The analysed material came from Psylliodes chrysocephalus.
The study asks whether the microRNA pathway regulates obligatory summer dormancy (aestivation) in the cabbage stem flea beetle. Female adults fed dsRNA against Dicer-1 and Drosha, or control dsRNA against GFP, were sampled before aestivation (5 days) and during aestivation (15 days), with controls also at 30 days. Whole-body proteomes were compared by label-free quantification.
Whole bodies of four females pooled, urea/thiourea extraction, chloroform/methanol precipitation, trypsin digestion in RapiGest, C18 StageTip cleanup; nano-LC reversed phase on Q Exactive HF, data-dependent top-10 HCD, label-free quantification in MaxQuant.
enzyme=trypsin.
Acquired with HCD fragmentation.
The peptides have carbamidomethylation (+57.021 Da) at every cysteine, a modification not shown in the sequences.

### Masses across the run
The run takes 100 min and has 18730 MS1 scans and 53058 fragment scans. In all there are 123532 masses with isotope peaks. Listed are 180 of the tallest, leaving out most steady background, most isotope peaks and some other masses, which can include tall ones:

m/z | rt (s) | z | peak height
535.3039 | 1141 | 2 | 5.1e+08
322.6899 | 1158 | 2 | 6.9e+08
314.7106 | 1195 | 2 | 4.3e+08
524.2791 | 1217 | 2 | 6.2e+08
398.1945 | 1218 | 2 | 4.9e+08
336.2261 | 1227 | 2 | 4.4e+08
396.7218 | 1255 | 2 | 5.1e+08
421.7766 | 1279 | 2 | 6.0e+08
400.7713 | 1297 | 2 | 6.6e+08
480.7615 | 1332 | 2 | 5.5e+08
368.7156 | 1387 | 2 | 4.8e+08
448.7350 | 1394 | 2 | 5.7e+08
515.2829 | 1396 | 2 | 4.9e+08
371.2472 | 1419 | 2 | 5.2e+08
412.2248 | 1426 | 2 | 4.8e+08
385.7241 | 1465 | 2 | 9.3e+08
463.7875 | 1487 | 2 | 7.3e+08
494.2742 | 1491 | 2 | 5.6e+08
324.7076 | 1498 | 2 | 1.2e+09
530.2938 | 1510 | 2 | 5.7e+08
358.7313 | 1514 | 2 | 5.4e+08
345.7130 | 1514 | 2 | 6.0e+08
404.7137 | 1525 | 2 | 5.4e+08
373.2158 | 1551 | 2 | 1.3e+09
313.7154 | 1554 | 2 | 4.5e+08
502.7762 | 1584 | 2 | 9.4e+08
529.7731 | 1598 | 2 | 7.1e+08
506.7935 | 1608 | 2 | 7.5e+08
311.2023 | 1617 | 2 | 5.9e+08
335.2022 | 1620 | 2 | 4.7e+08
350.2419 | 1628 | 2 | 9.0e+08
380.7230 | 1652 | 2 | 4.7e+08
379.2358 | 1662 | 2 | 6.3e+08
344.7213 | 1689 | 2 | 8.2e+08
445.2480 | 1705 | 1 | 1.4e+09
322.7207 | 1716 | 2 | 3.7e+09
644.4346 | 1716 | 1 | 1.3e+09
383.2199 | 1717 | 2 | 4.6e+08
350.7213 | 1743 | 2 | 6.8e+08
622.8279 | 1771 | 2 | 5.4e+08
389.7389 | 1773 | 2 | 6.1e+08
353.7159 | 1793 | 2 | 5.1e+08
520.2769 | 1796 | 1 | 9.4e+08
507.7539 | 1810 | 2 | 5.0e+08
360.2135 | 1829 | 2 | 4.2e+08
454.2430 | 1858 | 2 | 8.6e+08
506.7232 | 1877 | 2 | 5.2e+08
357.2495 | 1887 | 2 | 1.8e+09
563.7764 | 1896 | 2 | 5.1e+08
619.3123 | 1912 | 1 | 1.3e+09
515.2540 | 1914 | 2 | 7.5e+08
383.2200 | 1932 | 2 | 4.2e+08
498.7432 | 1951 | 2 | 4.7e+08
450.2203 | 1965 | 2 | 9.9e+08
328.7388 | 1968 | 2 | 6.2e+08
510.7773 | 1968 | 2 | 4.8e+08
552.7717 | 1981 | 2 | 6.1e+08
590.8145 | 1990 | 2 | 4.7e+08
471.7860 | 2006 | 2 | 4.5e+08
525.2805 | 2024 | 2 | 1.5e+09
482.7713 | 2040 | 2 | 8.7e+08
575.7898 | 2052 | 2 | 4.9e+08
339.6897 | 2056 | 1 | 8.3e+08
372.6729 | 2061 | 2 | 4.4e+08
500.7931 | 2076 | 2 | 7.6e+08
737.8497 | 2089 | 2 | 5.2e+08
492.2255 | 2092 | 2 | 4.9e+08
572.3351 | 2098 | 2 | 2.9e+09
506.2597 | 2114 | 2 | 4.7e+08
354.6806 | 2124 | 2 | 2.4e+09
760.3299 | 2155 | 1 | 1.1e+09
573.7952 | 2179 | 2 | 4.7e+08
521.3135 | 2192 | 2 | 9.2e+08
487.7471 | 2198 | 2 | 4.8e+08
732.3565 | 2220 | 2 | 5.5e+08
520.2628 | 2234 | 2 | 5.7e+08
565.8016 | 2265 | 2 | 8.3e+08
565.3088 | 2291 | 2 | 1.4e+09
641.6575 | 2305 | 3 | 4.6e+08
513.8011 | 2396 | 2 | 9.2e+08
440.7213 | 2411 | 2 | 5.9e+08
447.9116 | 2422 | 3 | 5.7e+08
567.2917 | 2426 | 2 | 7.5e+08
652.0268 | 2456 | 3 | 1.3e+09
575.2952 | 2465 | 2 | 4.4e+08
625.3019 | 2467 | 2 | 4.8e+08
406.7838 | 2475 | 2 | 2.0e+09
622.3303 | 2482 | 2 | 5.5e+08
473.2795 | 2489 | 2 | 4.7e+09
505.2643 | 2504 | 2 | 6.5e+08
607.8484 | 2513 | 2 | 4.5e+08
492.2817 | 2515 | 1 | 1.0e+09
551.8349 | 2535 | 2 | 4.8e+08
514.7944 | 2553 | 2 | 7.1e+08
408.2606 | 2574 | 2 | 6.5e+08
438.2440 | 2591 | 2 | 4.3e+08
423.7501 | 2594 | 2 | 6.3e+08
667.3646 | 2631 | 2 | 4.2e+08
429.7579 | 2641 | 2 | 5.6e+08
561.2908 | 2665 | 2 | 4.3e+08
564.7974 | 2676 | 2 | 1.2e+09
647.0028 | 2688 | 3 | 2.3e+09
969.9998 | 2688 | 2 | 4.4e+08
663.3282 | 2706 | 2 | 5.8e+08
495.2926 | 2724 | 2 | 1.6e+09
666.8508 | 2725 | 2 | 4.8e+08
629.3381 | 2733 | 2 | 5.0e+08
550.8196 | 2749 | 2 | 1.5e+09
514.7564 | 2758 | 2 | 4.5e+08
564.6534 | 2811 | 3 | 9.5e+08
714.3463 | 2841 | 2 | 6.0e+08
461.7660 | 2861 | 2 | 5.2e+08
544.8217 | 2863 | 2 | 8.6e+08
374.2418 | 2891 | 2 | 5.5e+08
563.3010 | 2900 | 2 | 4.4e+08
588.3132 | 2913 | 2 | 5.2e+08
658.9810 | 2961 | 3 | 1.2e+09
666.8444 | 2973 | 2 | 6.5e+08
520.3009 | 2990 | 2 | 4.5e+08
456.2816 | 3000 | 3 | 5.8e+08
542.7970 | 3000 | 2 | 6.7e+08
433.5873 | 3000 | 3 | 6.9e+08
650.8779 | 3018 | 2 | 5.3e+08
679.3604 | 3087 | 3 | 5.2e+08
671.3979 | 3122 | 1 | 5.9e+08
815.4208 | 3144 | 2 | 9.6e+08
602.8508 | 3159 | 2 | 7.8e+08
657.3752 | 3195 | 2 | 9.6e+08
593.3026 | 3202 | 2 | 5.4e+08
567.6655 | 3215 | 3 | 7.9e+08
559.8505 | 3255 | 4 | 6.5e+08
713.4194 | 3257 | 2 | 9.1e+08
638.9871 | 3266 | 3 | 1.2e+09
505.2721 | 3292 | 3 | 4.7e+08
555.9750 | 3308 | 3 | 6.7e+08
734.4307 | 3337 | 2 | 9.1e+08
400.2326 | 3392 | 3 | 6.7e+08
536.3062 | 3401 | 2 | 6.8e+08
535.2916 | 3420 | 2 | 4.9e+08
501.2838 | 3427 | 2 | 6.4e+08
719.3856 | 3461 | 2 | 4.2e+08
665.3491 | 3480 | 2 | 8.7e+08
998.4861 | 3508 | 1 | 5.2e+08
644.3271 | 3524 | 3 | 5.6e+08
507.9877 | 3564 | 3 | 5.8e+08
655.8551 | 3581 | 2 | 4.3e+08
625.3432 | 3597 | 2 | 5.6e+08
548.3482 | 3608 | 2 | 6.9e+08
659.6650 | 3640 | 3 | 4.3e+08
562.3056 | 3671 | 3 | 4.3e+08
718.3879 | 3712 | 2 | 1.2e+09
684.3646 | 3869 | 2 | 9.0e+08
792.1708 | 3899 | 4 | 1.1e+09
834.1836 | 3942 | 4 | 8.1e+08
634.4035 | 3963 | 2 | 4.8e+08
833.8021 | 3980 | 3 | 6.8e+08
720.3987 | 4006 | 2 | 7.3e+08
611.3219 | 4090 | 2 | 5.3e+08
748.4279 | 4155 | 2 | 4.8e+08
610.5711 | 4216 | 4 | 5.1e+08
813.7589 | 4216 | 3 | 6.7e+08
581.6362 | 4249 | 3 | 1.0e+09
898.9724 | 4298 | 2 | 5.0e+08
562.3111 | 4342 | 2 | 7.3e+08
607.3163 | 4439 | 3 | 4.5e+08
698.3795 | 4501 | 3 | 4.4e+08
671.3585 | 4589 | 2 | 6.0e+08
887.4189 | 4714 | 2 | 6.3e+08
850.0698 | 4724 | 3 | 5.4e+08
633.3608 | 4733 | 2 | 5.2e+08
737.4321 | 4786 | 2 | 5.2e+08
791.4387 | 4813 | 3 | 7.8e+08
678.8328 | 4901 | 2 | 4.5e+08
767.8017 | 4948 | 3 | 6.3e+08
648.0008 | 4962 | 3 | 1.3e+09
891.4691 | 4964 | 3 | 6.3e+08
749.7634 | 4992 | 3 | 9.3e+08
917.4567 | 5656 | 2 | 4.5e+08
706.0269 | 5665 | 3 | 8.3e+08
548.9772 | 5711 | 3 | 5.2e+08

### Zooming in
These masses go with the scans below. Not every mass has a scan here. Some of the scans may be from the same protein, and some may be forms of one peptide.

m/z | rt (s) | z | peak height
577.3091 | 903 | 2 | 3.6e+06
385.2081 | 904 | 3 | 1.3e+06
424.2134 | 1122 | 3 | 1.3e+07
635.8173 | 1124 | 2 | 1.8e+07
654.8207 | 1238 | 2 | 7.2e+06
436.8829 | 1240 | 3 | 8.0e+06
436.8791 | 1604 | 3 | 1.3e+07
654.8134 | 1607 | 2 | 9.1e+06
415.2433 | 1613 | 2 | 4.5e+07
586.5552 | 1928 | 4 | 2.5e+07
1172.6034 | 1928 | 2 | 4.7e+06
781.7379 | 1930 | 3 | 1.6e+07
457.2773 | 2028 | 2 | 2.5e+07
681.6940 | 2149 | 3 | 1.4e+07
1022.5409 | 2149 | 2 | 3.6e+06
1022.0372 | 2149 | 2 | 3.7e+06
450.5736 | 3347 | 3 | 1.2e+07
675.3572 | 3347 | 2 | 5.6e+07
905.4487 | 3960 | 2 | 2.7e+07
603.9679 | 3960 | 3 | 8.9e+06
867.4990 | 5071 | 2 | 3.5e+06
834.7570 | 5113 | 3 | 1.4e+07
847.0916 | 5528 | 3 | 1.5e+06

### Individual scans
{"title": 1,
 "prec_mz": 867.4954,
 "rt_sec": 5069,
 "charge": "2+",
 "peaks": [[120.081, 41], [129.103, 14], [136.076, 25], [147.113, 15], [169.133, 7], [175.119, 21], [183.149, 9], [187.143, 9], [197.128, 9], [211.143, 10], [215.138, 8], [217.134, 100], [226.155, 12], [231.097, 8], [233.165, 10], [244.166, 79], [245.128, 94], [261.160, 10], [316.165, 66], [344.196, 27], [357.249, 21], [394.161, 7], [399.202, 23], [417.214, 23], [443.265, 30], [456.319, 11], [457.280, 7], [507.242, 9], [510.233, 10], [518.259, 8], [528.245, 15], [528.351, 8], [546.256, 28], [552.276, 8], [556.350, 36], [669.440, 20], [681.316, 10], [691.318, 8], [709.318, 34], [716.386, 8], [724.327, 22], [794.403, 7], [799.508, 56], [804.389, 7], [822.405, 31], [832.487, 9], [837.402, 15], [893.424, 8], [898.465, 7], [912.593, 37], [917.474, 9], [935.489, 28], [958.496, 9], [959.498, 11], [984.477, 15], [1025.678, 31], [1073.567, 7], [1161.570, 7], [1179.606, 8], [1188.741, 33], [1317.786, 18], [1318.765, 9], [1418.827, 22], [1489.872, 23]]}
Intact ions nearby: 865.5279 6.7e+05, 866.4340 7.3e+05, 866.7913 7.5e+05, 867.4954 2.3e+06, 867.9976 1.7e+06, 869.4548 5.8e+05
Hits:
1. PFATEYILPFVVLPK, probability 99%
From: Staphylococcal nuclease domain-containing protein 1 (PSYICH_LOCUS7864, A0A9P0CYG5)
Annotation: {"120.081": "imm. F", "129.103": "y1-H2O", "136.076": "imm. Y", "147.113": "y1", "183.149": "int. LP-CO", "211.143": "int. LP", "217.134": "a2", "226.155": "y2-H2O", "231.097": "int. TE", "244.166": "y2", "245.128": "b2", "316.165": "b3", "344.196": "int. PFV", "357.249": "y3", "394.161": "int. TEY", "399.202": "b4-H2O", "417.214": "b4", "443.265": "int. PFVV", "456.319": "y4", "457.280": "int. LPFV", "507.242": "int. TEYI", "518.259": "a5", "528.245": "b5-H2O", "546.256": "b5", "556.350": "int. PFVVL", "709.318": "b6", "799.508": "y7", "804.389": "b7-H2O", "822.405": "b7", "912.593": "y8", "917.474": "b8-H2O", "935.489": "b8", "1025.678": "y9", "1179.606": "b10", "1188.741": "y10", "1317.786": "y11", "1418.827": "y12", "1489.872": "y13"}

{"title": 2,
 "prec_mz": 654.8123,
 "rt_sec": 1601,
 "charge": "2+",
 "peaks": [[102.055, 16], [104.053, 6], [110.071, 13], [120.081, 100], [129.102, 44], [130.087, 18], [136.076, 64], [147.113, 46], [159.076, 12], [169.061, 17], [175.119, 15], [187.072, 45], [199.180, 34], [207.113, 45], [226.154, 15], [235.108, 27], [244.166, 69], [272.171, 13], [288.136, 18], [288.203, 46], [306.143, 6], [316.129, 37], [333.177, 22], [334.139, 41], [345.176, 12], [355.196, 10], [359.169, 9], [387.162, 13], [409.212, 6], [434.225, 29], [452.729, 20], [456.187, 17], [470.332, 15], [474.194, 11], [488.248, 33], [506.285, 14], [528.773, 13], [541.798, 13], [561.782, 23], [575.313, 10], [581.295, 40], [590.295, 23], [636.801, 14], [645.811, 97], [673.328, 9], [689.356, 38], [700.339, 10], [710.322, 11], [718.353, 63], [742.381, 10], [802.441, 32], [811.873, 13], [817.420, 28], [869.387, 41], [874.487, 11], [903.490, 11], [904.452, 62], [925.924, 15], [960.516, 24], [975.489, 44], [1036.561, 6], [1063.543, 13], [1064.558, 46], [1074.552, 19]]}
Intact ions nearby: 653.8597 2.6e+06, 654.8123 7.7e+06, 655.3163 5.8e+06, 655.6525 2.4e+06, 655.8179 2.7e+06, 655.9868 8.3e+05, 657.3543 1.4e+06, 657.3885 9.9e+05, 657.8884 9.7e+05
Hits:
1. EGFASVHFTGEK, probability 99%
From: Staphylococcal nuclease domain-containing protein 1 (PSYICH_LOCUS7864, A0A9P0CYG5)
Annotation: {"102.055": "a1", "110.071": "imm. H", "120.081": "imm. F", "129.102": "y1-H2O", "130.087": "y1-NH3", "147.113": "y1", "159.076": "a2", "169.061": "b2-H2O", "187.072": "b2", "306.143": "a3", "316.129": "b3-H2O", "333.177": "y3", "334.139": "b3", "387.162": "b4-H2O", "409.212": "y7(2+)", "434.225": "y4", "452.729": "y8(2+)", "474.194": "b5-H2O", "488.248": "y9(2+)", "561.782": "y10(2+)", "581.295": "y5", "590.295": "y11(2+)", "645.811": "parent-H2O(2+)", "700.339": "y6-H2O", "710.322": "b7-H2O", "718.353": "y6", "817.420": "y7", "904.452": "y8", "975.489": "y9"}

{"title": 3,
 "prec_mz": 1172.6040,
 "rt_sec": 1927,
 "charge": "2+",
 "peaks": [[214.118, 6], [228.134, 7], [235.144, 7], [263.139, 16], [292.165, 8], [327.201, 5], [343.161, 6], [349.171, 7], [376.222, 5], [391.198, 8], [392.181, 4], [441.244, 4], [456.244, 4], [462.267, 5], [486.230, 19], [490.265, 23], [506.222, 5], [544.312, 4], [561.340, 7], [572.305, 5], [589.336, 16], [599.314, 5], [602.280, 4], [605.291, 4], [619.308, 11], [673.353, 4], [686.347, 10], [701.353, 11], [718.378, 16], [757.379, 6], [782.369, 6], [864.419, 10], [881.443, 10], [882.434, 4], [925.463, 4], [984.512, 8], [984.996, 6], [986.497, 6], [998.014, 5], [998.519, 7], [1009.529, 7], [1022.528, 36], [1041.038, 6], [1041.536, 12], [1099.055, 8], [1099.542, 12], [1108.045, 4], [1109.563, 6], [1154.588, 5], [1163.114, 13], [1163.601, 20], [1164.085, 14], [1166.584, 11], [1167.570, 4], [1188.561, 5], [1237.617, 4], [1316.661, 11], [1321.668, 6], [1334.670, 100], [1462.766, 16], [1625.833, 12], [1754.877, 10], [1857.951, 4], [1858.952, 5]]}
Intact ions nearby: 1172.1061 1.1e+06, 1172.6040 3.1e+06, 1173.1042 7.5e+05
Hits:
1. VYLNVEYKPAGSPPAASLHSDK with an M+1 precursor, probability 99%
From: Staphylococcal nuclease domain-containing protein 1 (PSYICH_LOCUS7864, A0A9P0CYG5)
Annotation: {"214.118": "int. NV", "228.134": "int. LN", "235.144": "a2", "263.139": "b2", "292.165": "int. YK", "327.201": "int. LNV", "343.161": "int. NVE", "349.171": "y3", "376.222": "b3", "391.198": "int. YLN", "392.181": "int. VEY", "456.244": "int. LNVE", "462.267": "a4", "486.230": "y4", "490.265": "b4", "506.222": "int. NVEY", "561.340": "a5", "572.305": "b5-NH3", "589.336": "b5", "599.314": "y5", "619.308": "y13(2+)", "686.347": "y6", "701.353": "b6-NH3", "718.378": "b6", "757.379": "y7", "864.419": "b7-NH3", "881.443": "b7", "925.463": "y9", "984.512": "y19(2+)", "998.014": "b19(2+)", "998.519": "b19(2+) M+1", "1009.529": "b8", "1022.528": "y10", "1041.038": "y20(2+)", "1041.536": "b20(2+)", "1099.055": "b21(2+)", "1109.563": "y11", "1163.114": "parent-H2O(2+)", "1163.601": "parent-NH3(2+)", "1166.584": "y12", "1237.617": "y13", "1316.661": "y14-H2O", "1321.668": "b12", "1334.670": "y14", "1462.766": "y15", "1625.833": "y16", "1754.877": "y17", "1857.951": "b18", "1858.952": "b18 M+1"}

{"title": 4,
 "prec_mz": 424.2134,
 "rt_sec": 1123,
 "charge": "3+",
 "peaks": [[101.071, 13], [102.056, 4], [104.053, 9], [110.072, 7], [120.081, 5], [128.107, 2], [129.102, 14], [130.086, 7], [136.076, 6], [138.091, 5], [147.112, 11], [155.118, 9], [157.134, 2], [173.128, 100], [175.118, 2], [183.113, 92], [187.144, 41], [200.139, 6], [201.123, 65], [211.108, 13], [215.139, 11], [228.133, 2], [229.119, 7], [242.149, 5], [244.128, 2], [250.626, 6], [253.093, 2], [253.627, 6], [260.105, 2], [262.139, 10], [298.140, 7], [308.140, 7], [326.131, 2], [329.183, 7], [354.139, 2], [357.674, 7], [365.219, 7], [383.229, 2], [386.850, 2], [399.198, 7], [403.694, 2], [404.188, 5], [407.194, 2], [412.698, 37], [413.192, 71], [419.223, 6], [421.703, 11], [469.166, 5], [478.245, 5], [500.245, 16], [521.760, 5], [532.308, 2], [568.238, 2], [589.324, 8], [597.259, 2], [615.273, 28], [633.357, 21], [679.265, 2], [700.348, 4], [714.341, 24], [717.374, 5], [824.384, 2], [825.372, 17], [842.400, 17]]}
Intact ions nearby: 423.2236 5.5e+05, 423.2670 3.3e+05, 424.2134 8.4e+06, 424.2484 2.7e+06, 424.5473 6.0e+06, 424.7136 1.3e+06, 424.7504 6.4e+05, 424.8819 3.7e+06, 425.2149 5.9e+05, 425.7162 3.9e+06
Hits:
1. EVSIQVDTHDK, probability 99%
From: Staphylococcal nuclease domain-containing protein 1 (PSYICH_LOCUS7864, A0A9P0CYG5)
Annotation: {"101.071": "imm. Q", "102.056": "a1", "110.072": "imm. H", "129.102": "y1-H2O", "130.086": "y1-NH3", "147.112": "y1", "200.139": "int. QV-CO", "201.123": "a2", "211.108": "b2-H2O", "228.133": "int. QV", "229.119": "b2", "242.149": "int. IQ", "244.128": "y2-H2O", "250.626": "y4(2+)", "253.093": "int. HD", "262.139": "y2", "298.140": "b3-H2O", "308.140": "y5(2+)", "329.183": "int. SIQ", "354.139": "int. DTH", "357.674": "y6(2+)", "399.198": "y3", "412.698": "y7-H2O(2+)", "413.192": "y7-NH3(2+)", "421.703": "y7(2+)", "469.166": "int. DTHD", "478.245": "y8(2+)", "500.245": "y4", "521.760": "y9(2+)", "597.259": "y5-H2O", "615.273": "y5", "714.341": "y6", "824.384": "y7-H2O", "825.372": "y7-NH3", "842.400": "y7"}

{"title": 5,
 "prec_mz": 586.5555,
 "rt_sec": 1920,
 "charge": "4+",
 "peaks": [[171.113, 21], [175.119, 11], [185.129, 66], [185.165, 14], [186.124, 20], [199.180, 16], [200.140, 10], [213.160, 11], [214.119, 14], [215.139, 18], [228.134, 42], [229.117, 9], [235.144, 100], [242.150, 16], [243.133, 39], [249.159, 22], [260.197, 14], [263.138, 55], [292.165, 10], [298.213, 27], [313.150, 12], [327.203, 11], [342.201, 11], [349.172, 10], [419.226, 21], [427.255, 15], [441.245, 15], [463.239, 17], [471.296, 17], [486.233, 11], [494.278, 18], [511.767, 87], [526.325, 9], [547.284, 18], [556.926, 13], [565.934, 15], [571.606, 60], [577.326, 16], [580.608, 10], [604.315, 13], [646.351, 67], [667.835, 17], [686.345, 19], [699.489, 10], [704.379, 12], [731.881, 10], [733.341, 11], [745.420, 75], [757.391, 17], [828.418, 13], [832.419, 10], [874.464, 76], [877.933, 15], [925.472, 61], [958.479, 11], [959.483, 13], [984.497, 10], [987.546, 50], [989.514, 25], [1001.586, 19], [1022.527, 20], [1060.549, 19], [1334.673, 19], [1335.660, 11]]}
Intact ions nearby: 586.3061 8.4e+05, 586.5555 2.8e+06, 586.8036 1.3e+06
Hits:
1. VYLNVEYKPAGSPPAASLHSDK, probability 99%
From: Staphylococcal nuclease domain-containing protein 1 (PSYICH_LOCUS7864, A0A9P0CYG5)
Annotation: {"235.144": "a2", "263.138": "b2", "313.150": "int. PAGS", "327.203": "int. LNV", "349.172": "y3", "463.239": "y9(2+)", "486.233": "y4", "511.767": "y10(2+)", "667.835": "y14(2+)", "686.345": "y6", "731.881": "y15(2+)", "757.391": "y7", "828.418": "y8", "877.933": "y17(2+)", "925.472": "y9", "984.497": "y19(2+)", "989.514": "b19-NH3(2+)", "1022.527": "y10", "1334.673": "y14"}
Another precursor seems to contribute: ALLEVVQSGQK (2+, m/z 586.34): b2 185.129, b3 298.213, y4 419.226, b4 427.255, b5 526.325, y5 547.284, y6 646.351, y7 745.420, y8 874.464, y9 987.546

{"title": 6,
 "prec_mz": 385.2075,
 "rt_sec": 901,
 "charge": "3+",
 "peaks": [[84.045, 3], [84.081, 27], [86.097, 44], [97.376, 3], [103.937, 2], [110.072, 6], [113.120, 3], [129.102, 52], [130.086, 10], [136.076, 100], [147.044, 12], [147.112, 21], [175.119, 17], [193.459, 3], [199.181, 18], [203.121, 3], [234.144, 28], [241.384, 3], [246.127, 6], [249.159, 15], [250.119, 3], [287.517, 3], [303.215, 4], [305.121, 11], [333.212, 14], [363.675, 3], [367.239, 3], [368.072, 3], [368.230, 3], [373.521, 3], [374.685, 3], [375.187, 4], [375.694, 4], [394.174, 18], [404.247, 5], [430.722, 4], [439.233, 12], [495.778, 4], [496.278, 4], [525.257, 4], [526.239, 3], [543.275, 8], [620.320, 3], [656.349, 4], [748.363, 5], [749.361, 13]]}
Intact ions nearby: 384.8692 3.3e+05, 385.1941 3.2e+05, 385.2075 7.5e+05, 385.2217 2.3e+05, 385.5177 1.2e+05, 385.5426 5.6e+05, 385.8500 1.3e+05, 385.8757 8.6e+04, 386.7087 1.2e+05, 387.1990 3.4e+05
Hits:
1. YLKEDTAVSK, probability 99%
From: Staphylococcal nuclease domain-containing protein 1 (PSYICH_LOCUS7864, A0A9P0CYG5)
Annotation: {"84.045": "imm. E-H2O", "84.081": "imm. K-NH3", "86.097": "imm. L/I", "129.102": "y1-H2O", "130.086": "y1-NH3", "136.076": "imm. Y", "147.112": "y1", "234.144": "y2", "249.159": "a2", "333.212": "y3", "375.187": "y7(2+)", "404.247": "y4", "430.722": "y8-NH3(2+)", "439.233": "y8(2+)", "495.778": "y9(2+)", "496.278": "y9(2+) M+1", "620.320": "y6", "749.361": "y7"}

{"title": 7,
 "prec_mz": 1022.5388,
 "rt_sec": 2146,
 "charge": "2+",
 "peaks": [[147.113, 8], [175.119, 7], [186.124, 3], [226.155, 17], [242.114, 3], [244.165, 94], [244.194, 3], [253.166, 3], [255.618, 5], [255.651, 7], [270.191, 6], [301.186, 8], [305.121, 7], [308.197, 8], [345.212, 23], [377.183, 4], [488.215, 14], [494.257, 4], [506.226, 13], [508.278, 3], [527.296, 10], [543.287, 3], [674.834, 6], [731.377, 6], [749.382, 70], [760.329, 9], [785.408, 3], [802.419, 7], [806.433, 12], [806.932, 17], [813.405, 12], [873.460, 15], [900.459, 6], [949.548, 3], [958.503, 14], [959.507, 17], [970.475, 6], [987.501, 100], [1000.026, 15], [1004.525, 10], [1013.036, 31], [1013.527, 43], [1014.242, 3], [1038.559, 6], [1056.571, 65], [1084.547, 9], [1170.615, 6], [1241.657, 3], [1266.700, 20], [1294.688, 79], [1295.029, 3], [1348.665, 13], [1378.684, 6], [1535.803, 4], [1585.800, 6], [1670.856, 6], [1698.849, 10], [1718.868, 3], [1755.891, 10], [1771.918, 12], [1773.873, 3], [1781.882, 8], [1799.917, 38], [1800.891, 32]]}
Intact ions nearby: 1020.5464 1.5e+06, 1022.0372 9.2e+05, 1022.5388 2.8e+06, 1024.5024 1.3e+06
Hits:
1. LRQEFQANPPLPGSYTPK with an M+1 precursor, probability 99%
From: Staphylococcal nuclease domain-containing protein 1 (PSYICH_LOCUS7864, A0A9P0CYG5)
Annotation: {"147.113": "y1", "226.155": "y2-H2O", "242.114": "int. PGS", "244.165": "y2", "253.166": "b2-NH3", "270.191": "b2", "308.197": "int. PPL", "345.212": "y3", "506.226": "int. PGSYT", "508.278": "y4", "527.296": "b4", "731.377": "y7-H2O", "749.382": "y7", "785.408": "b6-NH3", "802.419": "b6", "873.460": "b7", "900.459": "b16(2+)", "959.507": "y9", "970.475": "b8-NH3", "987.501": "b8", "1013.036": "parent-H2O(2+)", "1013.527": "parent-NH3(2+)", "1038.559": "y10-H2O", "1056.571": "y10", "1084.547": "b9", "1170.615": "y11", "1241.657": "y12", "1266.700": "a11", "1294.688": "b11", "1535.803": "b14", "1670.856": "a15", "1698.849": "b15", "1755.891": "y16-H2O", "1771.918": "a16", "1773.873": "y16", "1781.882": "b16-H2O", "1799.917": "b16"}

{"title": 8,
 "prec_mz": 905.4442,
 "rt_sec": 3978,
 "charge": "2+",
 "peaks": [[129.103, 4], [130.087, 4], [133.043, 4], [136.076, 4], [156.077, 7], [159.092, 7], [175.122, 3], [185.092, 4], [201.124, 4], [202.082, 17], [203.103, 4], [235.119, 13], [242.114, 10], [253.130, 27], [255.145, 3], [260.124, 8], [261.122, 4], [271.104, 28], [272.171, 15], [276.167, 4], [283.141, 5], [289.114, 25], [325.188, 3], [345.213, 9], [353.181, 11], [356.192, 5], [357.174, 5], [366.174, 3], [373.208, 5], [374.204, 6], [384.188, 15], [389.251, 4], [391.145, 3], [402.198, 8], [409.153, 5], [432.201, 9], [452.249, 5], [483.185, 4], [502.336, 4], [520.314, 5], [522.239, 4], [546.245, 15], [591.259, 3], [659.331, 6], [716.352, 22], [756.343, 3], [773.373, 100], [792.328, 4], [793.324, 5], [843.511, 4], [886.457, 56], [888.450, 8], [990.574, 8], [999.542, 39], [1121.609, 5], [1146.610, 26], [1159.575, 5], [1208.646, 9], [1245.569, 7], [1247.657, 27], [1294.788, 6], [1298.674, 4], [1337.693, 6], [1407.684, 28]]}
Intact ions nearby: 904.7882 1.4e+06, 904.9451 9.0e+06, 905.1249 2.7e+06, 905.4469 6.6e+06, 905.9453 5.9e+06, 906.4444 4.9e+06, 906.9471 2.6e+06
Hits:
1. SNSLCTFLLGGINCPR with an M+1 precursor, probability 99%
From: Staphylococcal nuclease domain-containing protein 1 (PSYICH_LOCUS7864, A0A9P0CYG5)
Annotation: {"133.043": "imm. C(cam)", "201.124": "int. SL", "202.082": "b2", "255.145": "y2-NH3", "261.122": "a3", "271.104": "b3-H2O", "272.171": "y2", "289.114": "b3", "374.204": "a4", "384.188": "b4-H2O", "391.145": "int. CTF-H2O", "402.198": "b4", "409.153": "int. CTF", "432.201": "y3", "522.239": "int. LCTF", "546.245": "y4", "659.331": "y5", "716.352": "y6", "756.343": "y7-NH3", "773.373": "y7", "792.328": "b7-H2O", "793.324": "b7-NH3", "886.457": "y8", "999.542": "y9", "1146.610": "y10", "1247.657": "y11", "1407.684": "y12"}

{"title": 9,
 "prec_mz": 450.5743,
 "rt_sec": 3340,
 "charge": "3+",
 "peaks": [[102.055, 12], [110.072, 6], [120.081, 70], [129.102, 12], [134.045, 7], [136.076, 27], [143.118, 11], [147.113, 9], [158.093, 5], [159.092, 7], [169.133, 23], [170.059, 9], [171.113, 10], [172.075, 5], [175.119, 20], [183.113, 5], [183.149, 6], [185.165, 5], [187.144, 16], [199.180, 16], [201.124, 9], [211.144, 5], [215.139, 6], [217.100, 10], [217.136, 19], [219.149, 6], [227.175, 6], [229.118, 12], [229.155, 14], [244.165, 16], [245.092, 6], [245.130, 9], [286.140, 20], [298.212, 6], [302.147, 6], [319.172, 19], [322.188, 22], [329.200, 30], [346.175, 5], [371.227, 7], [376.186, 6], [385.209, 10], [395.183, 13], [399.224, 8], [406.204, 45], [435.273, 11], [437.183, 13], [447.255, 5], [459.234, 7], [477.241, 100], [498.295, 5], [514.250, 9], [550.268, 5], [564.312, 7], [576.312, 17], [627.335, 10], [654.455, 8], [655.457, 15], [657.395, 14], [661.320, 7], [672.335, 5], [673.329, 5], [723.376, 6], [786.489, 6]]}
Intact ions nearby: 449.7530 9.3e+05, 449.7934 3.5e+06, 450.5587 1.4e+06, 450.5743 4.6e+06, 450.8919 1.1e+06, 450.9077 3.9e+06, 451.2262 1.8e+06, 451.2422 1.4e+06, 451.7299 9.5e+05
Hits:
1. IDGIVEFVASGSR, probability 99%
From: Staphylococcal nuclease domain-containing protein 1 (PSYICH_LOCUS7864, A0A9P0CYG5)
Annotation: {"102.055": "imm. E", "120.081": "imm. F", "143.118": "int. GI-CO", "158.093": "y1-NH3", "171.113": "int. GI", "175.119": "y1", "201.124": "a2", "229.118": "b2", "286.140": "b3", "302.147": "y3-NH3", "319.172": "y3", "371.227": "a4", "376.186": "int. VEF", "385.209": "int. DGIV", "399.224": "b4", "406.204": "y4", "459.234": "y5-H2O", "477.241": "y5", "498.295": "b5", "576.312": "y6", "627.335": "b6", "723.376": "y7"}

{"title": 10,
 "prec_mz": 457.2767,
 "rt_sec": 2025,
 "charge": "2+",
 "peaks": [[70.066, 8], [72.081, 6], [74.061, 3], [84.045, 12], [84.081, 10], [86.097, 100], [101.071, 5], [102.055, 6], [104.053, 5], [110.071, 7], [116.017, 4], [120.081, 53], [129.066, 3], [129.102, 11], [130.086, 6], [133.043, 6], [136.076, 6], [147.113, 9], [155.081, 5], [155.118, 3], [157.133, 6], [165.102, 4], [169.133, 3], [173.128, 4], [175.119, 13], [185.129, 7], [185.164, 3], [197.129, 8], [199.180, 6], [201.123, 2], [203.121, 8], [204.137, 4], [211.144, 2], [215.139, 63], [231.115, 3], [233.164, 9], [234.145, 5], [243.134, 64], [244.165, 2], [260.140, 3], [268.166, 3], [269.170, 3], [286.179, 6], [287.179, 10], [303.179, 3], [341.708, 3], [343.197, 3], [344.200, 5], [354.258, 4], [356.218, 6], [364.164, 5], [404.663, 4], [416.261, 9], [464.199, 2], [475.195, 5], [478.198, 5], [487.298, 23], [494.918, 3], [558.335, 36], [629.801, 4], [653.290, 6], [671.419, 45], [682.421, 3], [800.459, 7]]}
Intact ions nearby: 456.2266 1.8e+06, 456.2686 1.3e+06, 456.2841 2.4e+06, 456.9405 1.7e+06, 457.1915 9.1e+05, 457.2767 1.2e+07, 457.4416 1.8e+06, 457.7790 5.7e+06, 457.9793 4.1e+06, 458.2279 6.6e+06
Hits:
1. LELAALQR, probability 99%
From: Staphylococcal nuclease domain-containing protein 1 (PSYICH_LOCUS7864, A0A9P0CYG5)
Annotation: {"84.045": "imm. E-H2O", "86.097": "imm. L/I", "101.071": "imm. Q", "102.055": "imm. E", "157.133": "int. LA-CO", "175.119": "y1", "185.129": "int. LA", "215.139": "a2", "243.134": "b2", "303.179": "y2", "356.218": "b3", "416.261": "y3", "487.298": "y4", "558.335": "y5", "671.419": "y6", "800.459": "y7"}

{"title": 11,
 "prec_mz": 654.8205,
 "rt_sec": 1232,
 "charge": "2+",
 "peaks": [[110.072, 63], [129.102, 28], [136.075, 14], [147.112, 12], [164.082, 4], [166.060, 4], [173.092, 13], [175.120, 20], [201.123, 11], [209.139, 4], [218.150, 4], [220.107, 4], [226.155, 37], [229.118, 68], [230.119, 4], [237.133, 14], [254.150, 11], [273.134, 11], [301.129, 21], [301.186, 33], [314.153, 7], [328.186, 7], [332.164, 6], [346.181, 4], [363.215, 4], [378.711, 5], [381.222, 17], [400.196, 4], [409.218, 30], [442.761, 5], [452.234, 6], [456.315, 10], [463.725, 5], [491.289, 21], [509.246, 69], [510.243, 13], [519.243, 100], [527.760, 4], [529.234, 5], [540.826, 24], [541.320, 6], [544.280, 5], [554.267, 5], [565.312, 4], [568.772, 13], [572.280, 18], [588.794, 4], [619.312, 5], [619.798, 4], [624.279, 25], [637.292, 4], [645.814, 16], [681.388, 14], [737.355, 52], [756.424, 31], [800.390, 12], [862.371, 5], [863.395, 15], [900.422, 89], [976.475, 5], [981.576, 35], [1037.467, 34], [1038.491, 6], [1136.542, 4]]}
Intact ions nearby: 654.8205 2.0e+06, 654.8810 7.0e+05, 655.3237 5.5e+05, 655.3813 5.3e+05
Hits:
1. ATVHYIDYGNR, probability 99%
From: Staphylococcal nuclease domain-containing protein 1 (PSYICH_LOCUS7864, A0A9P0CYG5)
Annotation: {"110.072": "imm. H", "136.075": "imm. Y", "173.092": "b2", "175.120": "y1", "201.123": "int. TV", "209.139": "int. VH-CO", "237.133": "int. VH", "254.150": "b3-H2O", "273.134": "int. HY-CO", "301.129": "int. HY", "346.181": "y3", "381.222": "a4", "400.196": "int. VHY", "409.218": "b4", "509.246": "y4", "510.243": "y8-H2O(2+)", "519.243": "y8(2+)", "554.267": "b5-H2O", "568.772": "y9(2+)", "572.280": "b5", "619.312": "y10(2+)", "624.279": "y5", "645.814": "parent-H2O(2+)", "737.355": "y6", "800.390": "b7", "900.422": "y7", "1037.467": "y8", "1136.542": "y9"}
Another precursor seems to contribute: VEVPKPVASTPGK (2+, m/z 654.88): y1 147.112, b2 229.118, y3 301.186, b3 328.186, y8 756.424, y10 981.576

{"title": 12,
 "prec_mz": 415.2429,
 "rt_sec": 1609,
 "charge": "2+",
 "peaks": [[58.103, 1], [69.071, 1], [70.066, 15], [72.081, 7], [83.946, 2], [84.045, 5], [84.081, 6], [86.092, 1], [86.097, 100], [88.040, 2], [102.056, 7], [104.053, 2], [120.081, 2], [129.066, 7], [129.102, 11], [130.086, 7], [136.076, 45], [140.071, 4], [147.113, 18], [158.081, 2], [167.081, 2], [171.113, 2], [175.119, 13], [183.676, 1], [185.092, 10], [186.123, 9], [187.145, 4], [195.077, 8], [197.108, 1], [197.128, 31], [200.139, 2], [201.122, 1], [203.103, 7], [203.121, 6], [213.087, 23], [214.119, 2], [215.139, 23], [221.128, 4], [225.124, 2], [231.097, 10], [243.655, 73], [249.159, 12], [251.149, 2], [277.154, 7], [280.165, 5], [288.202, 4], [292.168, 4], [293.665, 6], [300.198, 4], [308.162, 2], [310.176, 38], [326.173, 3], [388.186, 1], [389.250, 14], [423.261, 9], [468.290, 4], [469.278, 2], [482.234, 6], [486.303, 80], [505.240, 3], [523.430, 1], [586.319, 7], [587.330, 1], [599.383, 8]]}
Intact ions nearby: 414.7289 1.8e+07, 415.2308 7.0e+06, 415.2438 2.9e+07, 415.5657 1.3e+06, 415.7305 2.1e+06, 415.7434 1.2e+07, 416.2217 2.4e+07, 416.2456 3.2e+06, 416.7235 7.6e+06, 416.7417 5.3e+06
Hits:
1. ETLPTLR, probability 85%
From: Staphylococcal nuclease domain-containing protein 1 (PSYICH_LOCUS7864, A0A9P0CYG5)
Annotation: {"70.066": "imm. P", "84.045": "imm. E-H2O", "86.097": "imm. L/I", "102.056": "a1", "175.119": "y1", "187.145": "int. TL-CO", "197.128": "int. TL-H2O", "203.103": "a2", "213.087": "b2-H2O", "215.139": "int. TL", "231.097": "b2", "243.655": "y4(2+)", "288.202": "y2", "300.198": "y5(2+)", "326.173": "b3-H2O", "389.250": "y3", "468.290": "y4-H2O", "469.278": "y4-NH3", "486.303": "y4", "599.383": "y5"}

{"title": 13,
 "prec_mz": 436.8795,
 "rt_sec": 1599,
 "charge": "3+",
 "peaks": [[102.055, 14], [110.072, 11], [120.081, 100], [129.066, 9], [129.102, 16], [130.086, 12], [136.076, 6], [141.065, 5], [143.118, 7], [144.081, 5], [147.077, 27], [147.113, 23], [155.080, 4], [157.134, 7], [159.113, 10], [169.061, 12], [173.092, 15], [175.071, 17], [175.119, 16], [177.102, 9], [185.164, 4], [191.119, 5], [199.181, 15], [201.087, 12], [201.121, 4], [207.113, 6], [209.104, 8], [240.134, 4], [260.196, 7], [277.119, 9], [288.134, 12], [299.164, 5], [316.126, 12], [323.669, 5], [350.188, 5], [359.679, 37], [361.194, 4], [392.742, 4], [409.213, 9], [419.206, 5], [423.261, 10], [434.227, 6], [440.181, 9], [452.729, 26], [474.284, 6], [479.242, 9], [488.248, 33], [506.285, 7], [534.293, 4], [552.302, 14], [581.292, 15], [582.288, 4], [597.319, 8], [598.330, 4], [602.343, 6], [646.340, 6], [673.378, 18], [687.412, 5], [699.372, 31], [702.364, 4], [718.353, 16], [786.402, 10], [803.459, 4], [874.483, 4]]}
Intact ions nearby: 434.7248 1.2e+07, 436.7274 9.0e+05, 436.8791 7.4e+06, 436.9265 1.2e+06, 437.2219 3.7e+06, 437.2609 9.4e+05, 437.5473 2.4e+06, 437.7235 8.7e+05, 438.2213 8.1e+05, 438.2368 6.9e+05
Same neutral mass as scan 2, at another charge and at about the same time. Recurring here: that scan's y1, y4, y5, y6, y7(2+), y8(2+) and y9(2+).
Hits:
1. EGFASVHFTGEK, probability 99%
From: Staphylococcal nuclease domain-containing protein 1 (PSYICH_LOCUS7864, A0A9P0CYG5)
Annotation: {"102.055": "a1", "110.072": "imm. H", "120.081": "imm. F", "129.102": "y1-H2O", "130.086": "y1-NH3", "147.113": "y1", "169.061": "b2-H2O", "209.104": "y4-NH3(2+)", "316.126": "b3-H2O", "359.679": "y6(2+)", "409.213": "y7(2+)", "434.227": "y4", "452.729": "y8(2+)", "479.242": "y9-H2O(2+)", "488.248": "y9(2+)", "581.292": "y5", "718.353": "y6"}

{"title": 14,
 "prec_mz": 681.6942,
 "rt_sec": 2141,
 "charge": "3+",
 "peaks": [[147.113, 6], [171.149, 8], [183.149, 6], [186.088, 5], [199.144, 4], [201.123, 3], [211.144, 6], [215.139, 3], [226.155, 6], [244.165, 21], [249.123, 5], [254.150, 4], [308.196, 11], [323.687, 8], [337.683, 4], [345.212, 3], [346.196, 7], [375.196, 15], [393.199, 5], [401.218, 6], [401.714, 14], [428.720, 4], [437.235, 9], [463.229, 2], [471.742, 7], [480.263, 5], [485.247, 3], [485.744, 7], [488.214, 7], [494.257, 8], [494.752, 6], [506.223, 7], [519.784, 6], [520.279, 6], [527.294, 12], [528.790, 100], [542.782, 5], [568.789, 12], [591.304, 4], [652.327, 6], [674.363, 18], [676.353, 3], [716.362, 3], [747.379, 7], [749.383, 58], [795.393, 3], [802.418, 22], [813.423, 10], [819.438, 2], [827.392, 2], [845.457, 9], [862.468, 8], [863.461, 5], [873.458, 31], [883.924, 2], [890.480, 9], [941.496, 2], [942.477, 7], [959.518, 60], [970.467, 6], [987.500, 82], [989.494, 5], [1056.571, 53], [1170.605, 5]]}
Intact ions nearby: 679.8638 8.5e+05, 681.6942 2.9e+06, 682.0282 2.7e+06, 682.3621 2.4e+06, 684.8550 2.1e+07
Hits:
1. LRQEFQANPPLPGSYTPK, probability 99%
From: Staphylococcal nuclease domain-containing protein 1 (PSYICH_LOCUS7864, A0A9P0CYG5)
Annotation: {"147.113": "y1", "183.149": "int. PL-CO", "186.088": "int. AN", "211.144": "int. PL", "226.155": "y2-H2O", "244.165": "y2", "308.196": "int. PPL", "337.683": "b5(2+)", "345.212": "y3", "375.196": "y7(2+)", "393.199": "b6-NH3(2+)", "401.714": "b6(2+)", "428.720": "b7-NH3(2+)", "437.235": "b7(2+)", "480.263": "y9(2+)", "485.247": "b8-H2O(2+)", "485.744": "b8-NH3(2+)", "494.257": "b8(2+)", "506.223": "int. PGSYT", "519.784": "y10-H2O(2+)", "520.279": "y10-NH3(2+)", "527.294": "b4", "528.790": "y10(2+)", "542.782": "b9(2+)", "591.304": "b10(2+)", "652.327": "y6", "674.363": "b5", "676.353": "y13-H2O(2+)", "716.362": "b13-NH3(2+)", "749.383": "y7", "802.418": "b6", "845.457": "a7", "862.468": "y8", "873.458": "b7", "941.496": "y9-H2O", "959.518": "y9", "970.467": "b8-NH3", "987.500": "b8", "1056.571": "y10", "1170.605": "y11"}

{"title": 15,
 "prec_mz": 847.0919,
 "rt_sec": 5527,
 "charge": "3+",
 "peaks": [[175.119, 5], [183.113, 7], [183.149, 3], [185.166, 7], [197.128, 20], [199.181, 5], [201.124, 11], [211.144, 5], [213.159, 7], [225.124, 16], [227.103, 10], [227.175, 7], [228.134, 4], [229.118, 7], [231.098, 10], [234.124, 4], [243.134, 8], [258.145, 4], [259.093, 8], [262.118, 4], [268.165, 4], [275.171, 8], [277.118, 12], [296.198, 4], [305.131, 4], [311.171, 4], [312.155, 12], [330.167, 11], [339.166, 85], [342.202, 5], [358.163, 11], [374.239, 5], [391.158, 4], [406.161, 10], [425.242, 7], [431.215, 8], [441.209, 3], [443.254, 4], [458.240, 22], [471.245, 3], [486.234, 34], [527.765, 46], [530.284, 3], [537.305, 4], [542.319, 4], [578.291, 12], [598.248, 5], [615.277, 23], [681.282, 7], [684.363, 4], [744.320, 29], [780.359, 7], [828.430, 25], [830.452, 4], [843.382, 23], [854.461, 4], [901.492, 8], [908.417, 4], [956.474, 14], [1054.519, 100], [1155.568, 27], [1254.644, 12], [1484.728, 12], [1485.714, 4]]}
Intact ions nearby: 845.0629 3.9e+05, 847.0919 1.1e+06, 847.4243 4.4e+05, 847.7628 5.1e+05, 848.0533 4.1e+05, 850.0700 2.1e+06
Hits:
1. [Gln->pyro-Glu]-QINFEEVIVTEVTPEGSFYVQK, probability 99%
From: Staphylococcal nuclease domain-containing protein 1 (PSYICH_LOCUS7864, A0A9P0CYG5)
Annotation: {"183.113": "int. VT-H2O", "185.166": "int. VI-CO", "197.128": "a2", "201.124": "int. VT", "213.159": "int. VI", "225.124": "b2", "227.103": "int. PE", "228.134": "int. IN", "229.118": "int. EV", "231.098": "int. TE", "234.124": "int. NF-CO", "258.145": "y2-NH3", "259.093": "int. EE", "262.118": "int. NF", "275.171": "y2", "277.118": "int. FE", "311.171": "a3", "312.155": "int. VTE-H2O", "330.167": "int. VTE", "339.166": "b3", "342.202": "int. EVI", "358.163": "int. EEV", "374.239": "y3", "391.158": "int. NFE", "406.161": "int. FEE", "431.215": "int. TEVT", "443.254": "int. IVTE", "458.240": "a4", "471.245": "int. EEVI", "486.234": "b4", "527.765": "y9(2+)", "537.305": "y4", "578.291": "y10(2+)", "598.248": "b5-NH3", "615.277": "b5", "744.320": "b6", "828.430": "y7", "843.382": "b7", "956.474": "b8", "1054.519": "y9", "1155.568": "y10", "1254.644": "y11", "1484.728": "y13"}

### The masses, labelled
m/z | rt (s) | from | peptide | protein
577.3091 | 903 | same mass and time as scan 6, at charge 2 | YLKEDTAVSK | Staphylococcal nuclease domain-containing protein 1 (A0A9P0CYG5)
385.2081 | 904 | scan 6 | YLKEDTAVSK | Staphylococcal nuclease domain-containing protein 1 (A0A9P0CYG5)
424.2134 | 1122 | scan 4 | EVSIQVDTHDK | Staphylococcal nuclease domain-containing protein 1 (A0A9P0CYG5)
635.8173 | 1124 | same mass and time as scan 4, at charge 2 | EVSIQVDTHDK | Staphylococcal nuclease domain-containing protein 1 (A0A9P0CYG5)
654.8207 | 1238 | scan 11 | ATVHYIDYGNR | Staphylococcal nuclease domain-containing protein 1 (A0A9P0CYG5)
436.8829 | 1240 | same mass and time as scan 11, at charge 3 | ATVHYIDYGNR | Staphylococcal nuclease domain-containing protein 1 (A0A9P0CYG5)
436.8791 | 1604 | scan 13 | EGFASVHFTGEK | Staphylococcal nuclease domain-containing protein 1 (A0A9P0CYG5)
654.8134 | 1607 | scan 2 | EGFASVHFTGEK | Staphylococcal nuclease domain-containing protein 1 (A0A9P0CYG5)
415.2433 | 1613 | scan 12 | ETLPTLR | Staphylococcal nuclease domain-containing protein 1 (A0A9P0CYG5)
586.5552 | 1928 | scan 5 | VYLNVEYKPAGSPPAASLHSDK | Staphylococcal nuclease domain-containing protein 1 (A0A9P0CYG5)
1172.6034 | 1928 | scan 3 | VYLNVEYKPAGSPPAASLHSDK with an M+1 precursor | Staphylococcal nuclease domain-containing protein 1 (A0A9P0CYG5)
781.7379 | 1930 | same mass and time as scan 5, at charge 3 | VYLNVEYKPAGSPPAASLHSDK | Staphylococcal nuclease domain-containing protein 1 (A0A9P0CYG5)
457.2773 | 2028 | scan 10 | LELAALQR | Staphylococcal nuclease domain-containing protein 1 (A0A9P0CYG5)
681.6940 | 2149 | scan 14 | LRQEFQANPPLPGSYTPK | Staphylococcal nuclease domain-containing protein 1 (A0A9P0CYG5)
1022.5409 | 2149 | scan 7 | LRQEFQANPPLPGSYTPK with an M+1 precursor | Staphylococcal nuclease domain-containing protein 1 (A0A9P0CYG5)
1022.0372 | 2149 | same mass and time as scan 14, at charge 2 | LRQEFQANPPLPGSYTPK | Staphylococcal nuclease domain-containing protein 1 (A0A9P0CYG5)
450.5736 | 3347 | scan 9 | IDGIVEFVASGSR | Staphylococcal nuclease domain-containing protein 1 (A0A9P0CYG5)
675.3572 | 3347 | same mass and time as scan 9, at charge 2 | IDGIVEFVASGSR | Staphylococcal nuclease domain-containing protein 1 (A0A9P0CYG5)
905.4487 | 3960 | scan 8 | SNSLCTFLLGGINCPR with an M+1 precursor | Staphylococcal nuclease domain-containing protein 1 (A0A9P0CYG5)
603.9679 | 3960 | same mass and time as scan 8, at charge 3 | SNSLCTFLLGGINCPR with an M+1 precursor | Staphylococcal nuclease domain-containing protein 1 (A0A9P0CYG5)
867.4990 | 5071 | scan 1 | PFATEYILPFVVLPK | Staphylococcal nuclease domain-containing protein 1 (A0A9P0CYG5)
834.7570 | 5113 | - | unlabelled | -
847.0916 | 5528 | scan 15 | [Gln->pyro-Glu]-QINFEEVIVTEVTPEGSFYVQK | Staphylococcal nuclease domain-containing protein 1 (A0A9P0CYG5)

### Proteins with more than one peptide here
- Scans 1, 2, 3, 4, 5, 6, 7, 8, 9, 10, 11, 12, 13, 14 and 15: 12 peptides of Staphylococcal nuclease domain-containing protein 1 (PSYICH_LOCUS7864, A0A9P0CYG5). These scans cover residues 506-513, 517-529, 537-552, 581-591, 613-624, 668-689, 703-720, 748-765, 778-792 and 803-834 of its 899 residues.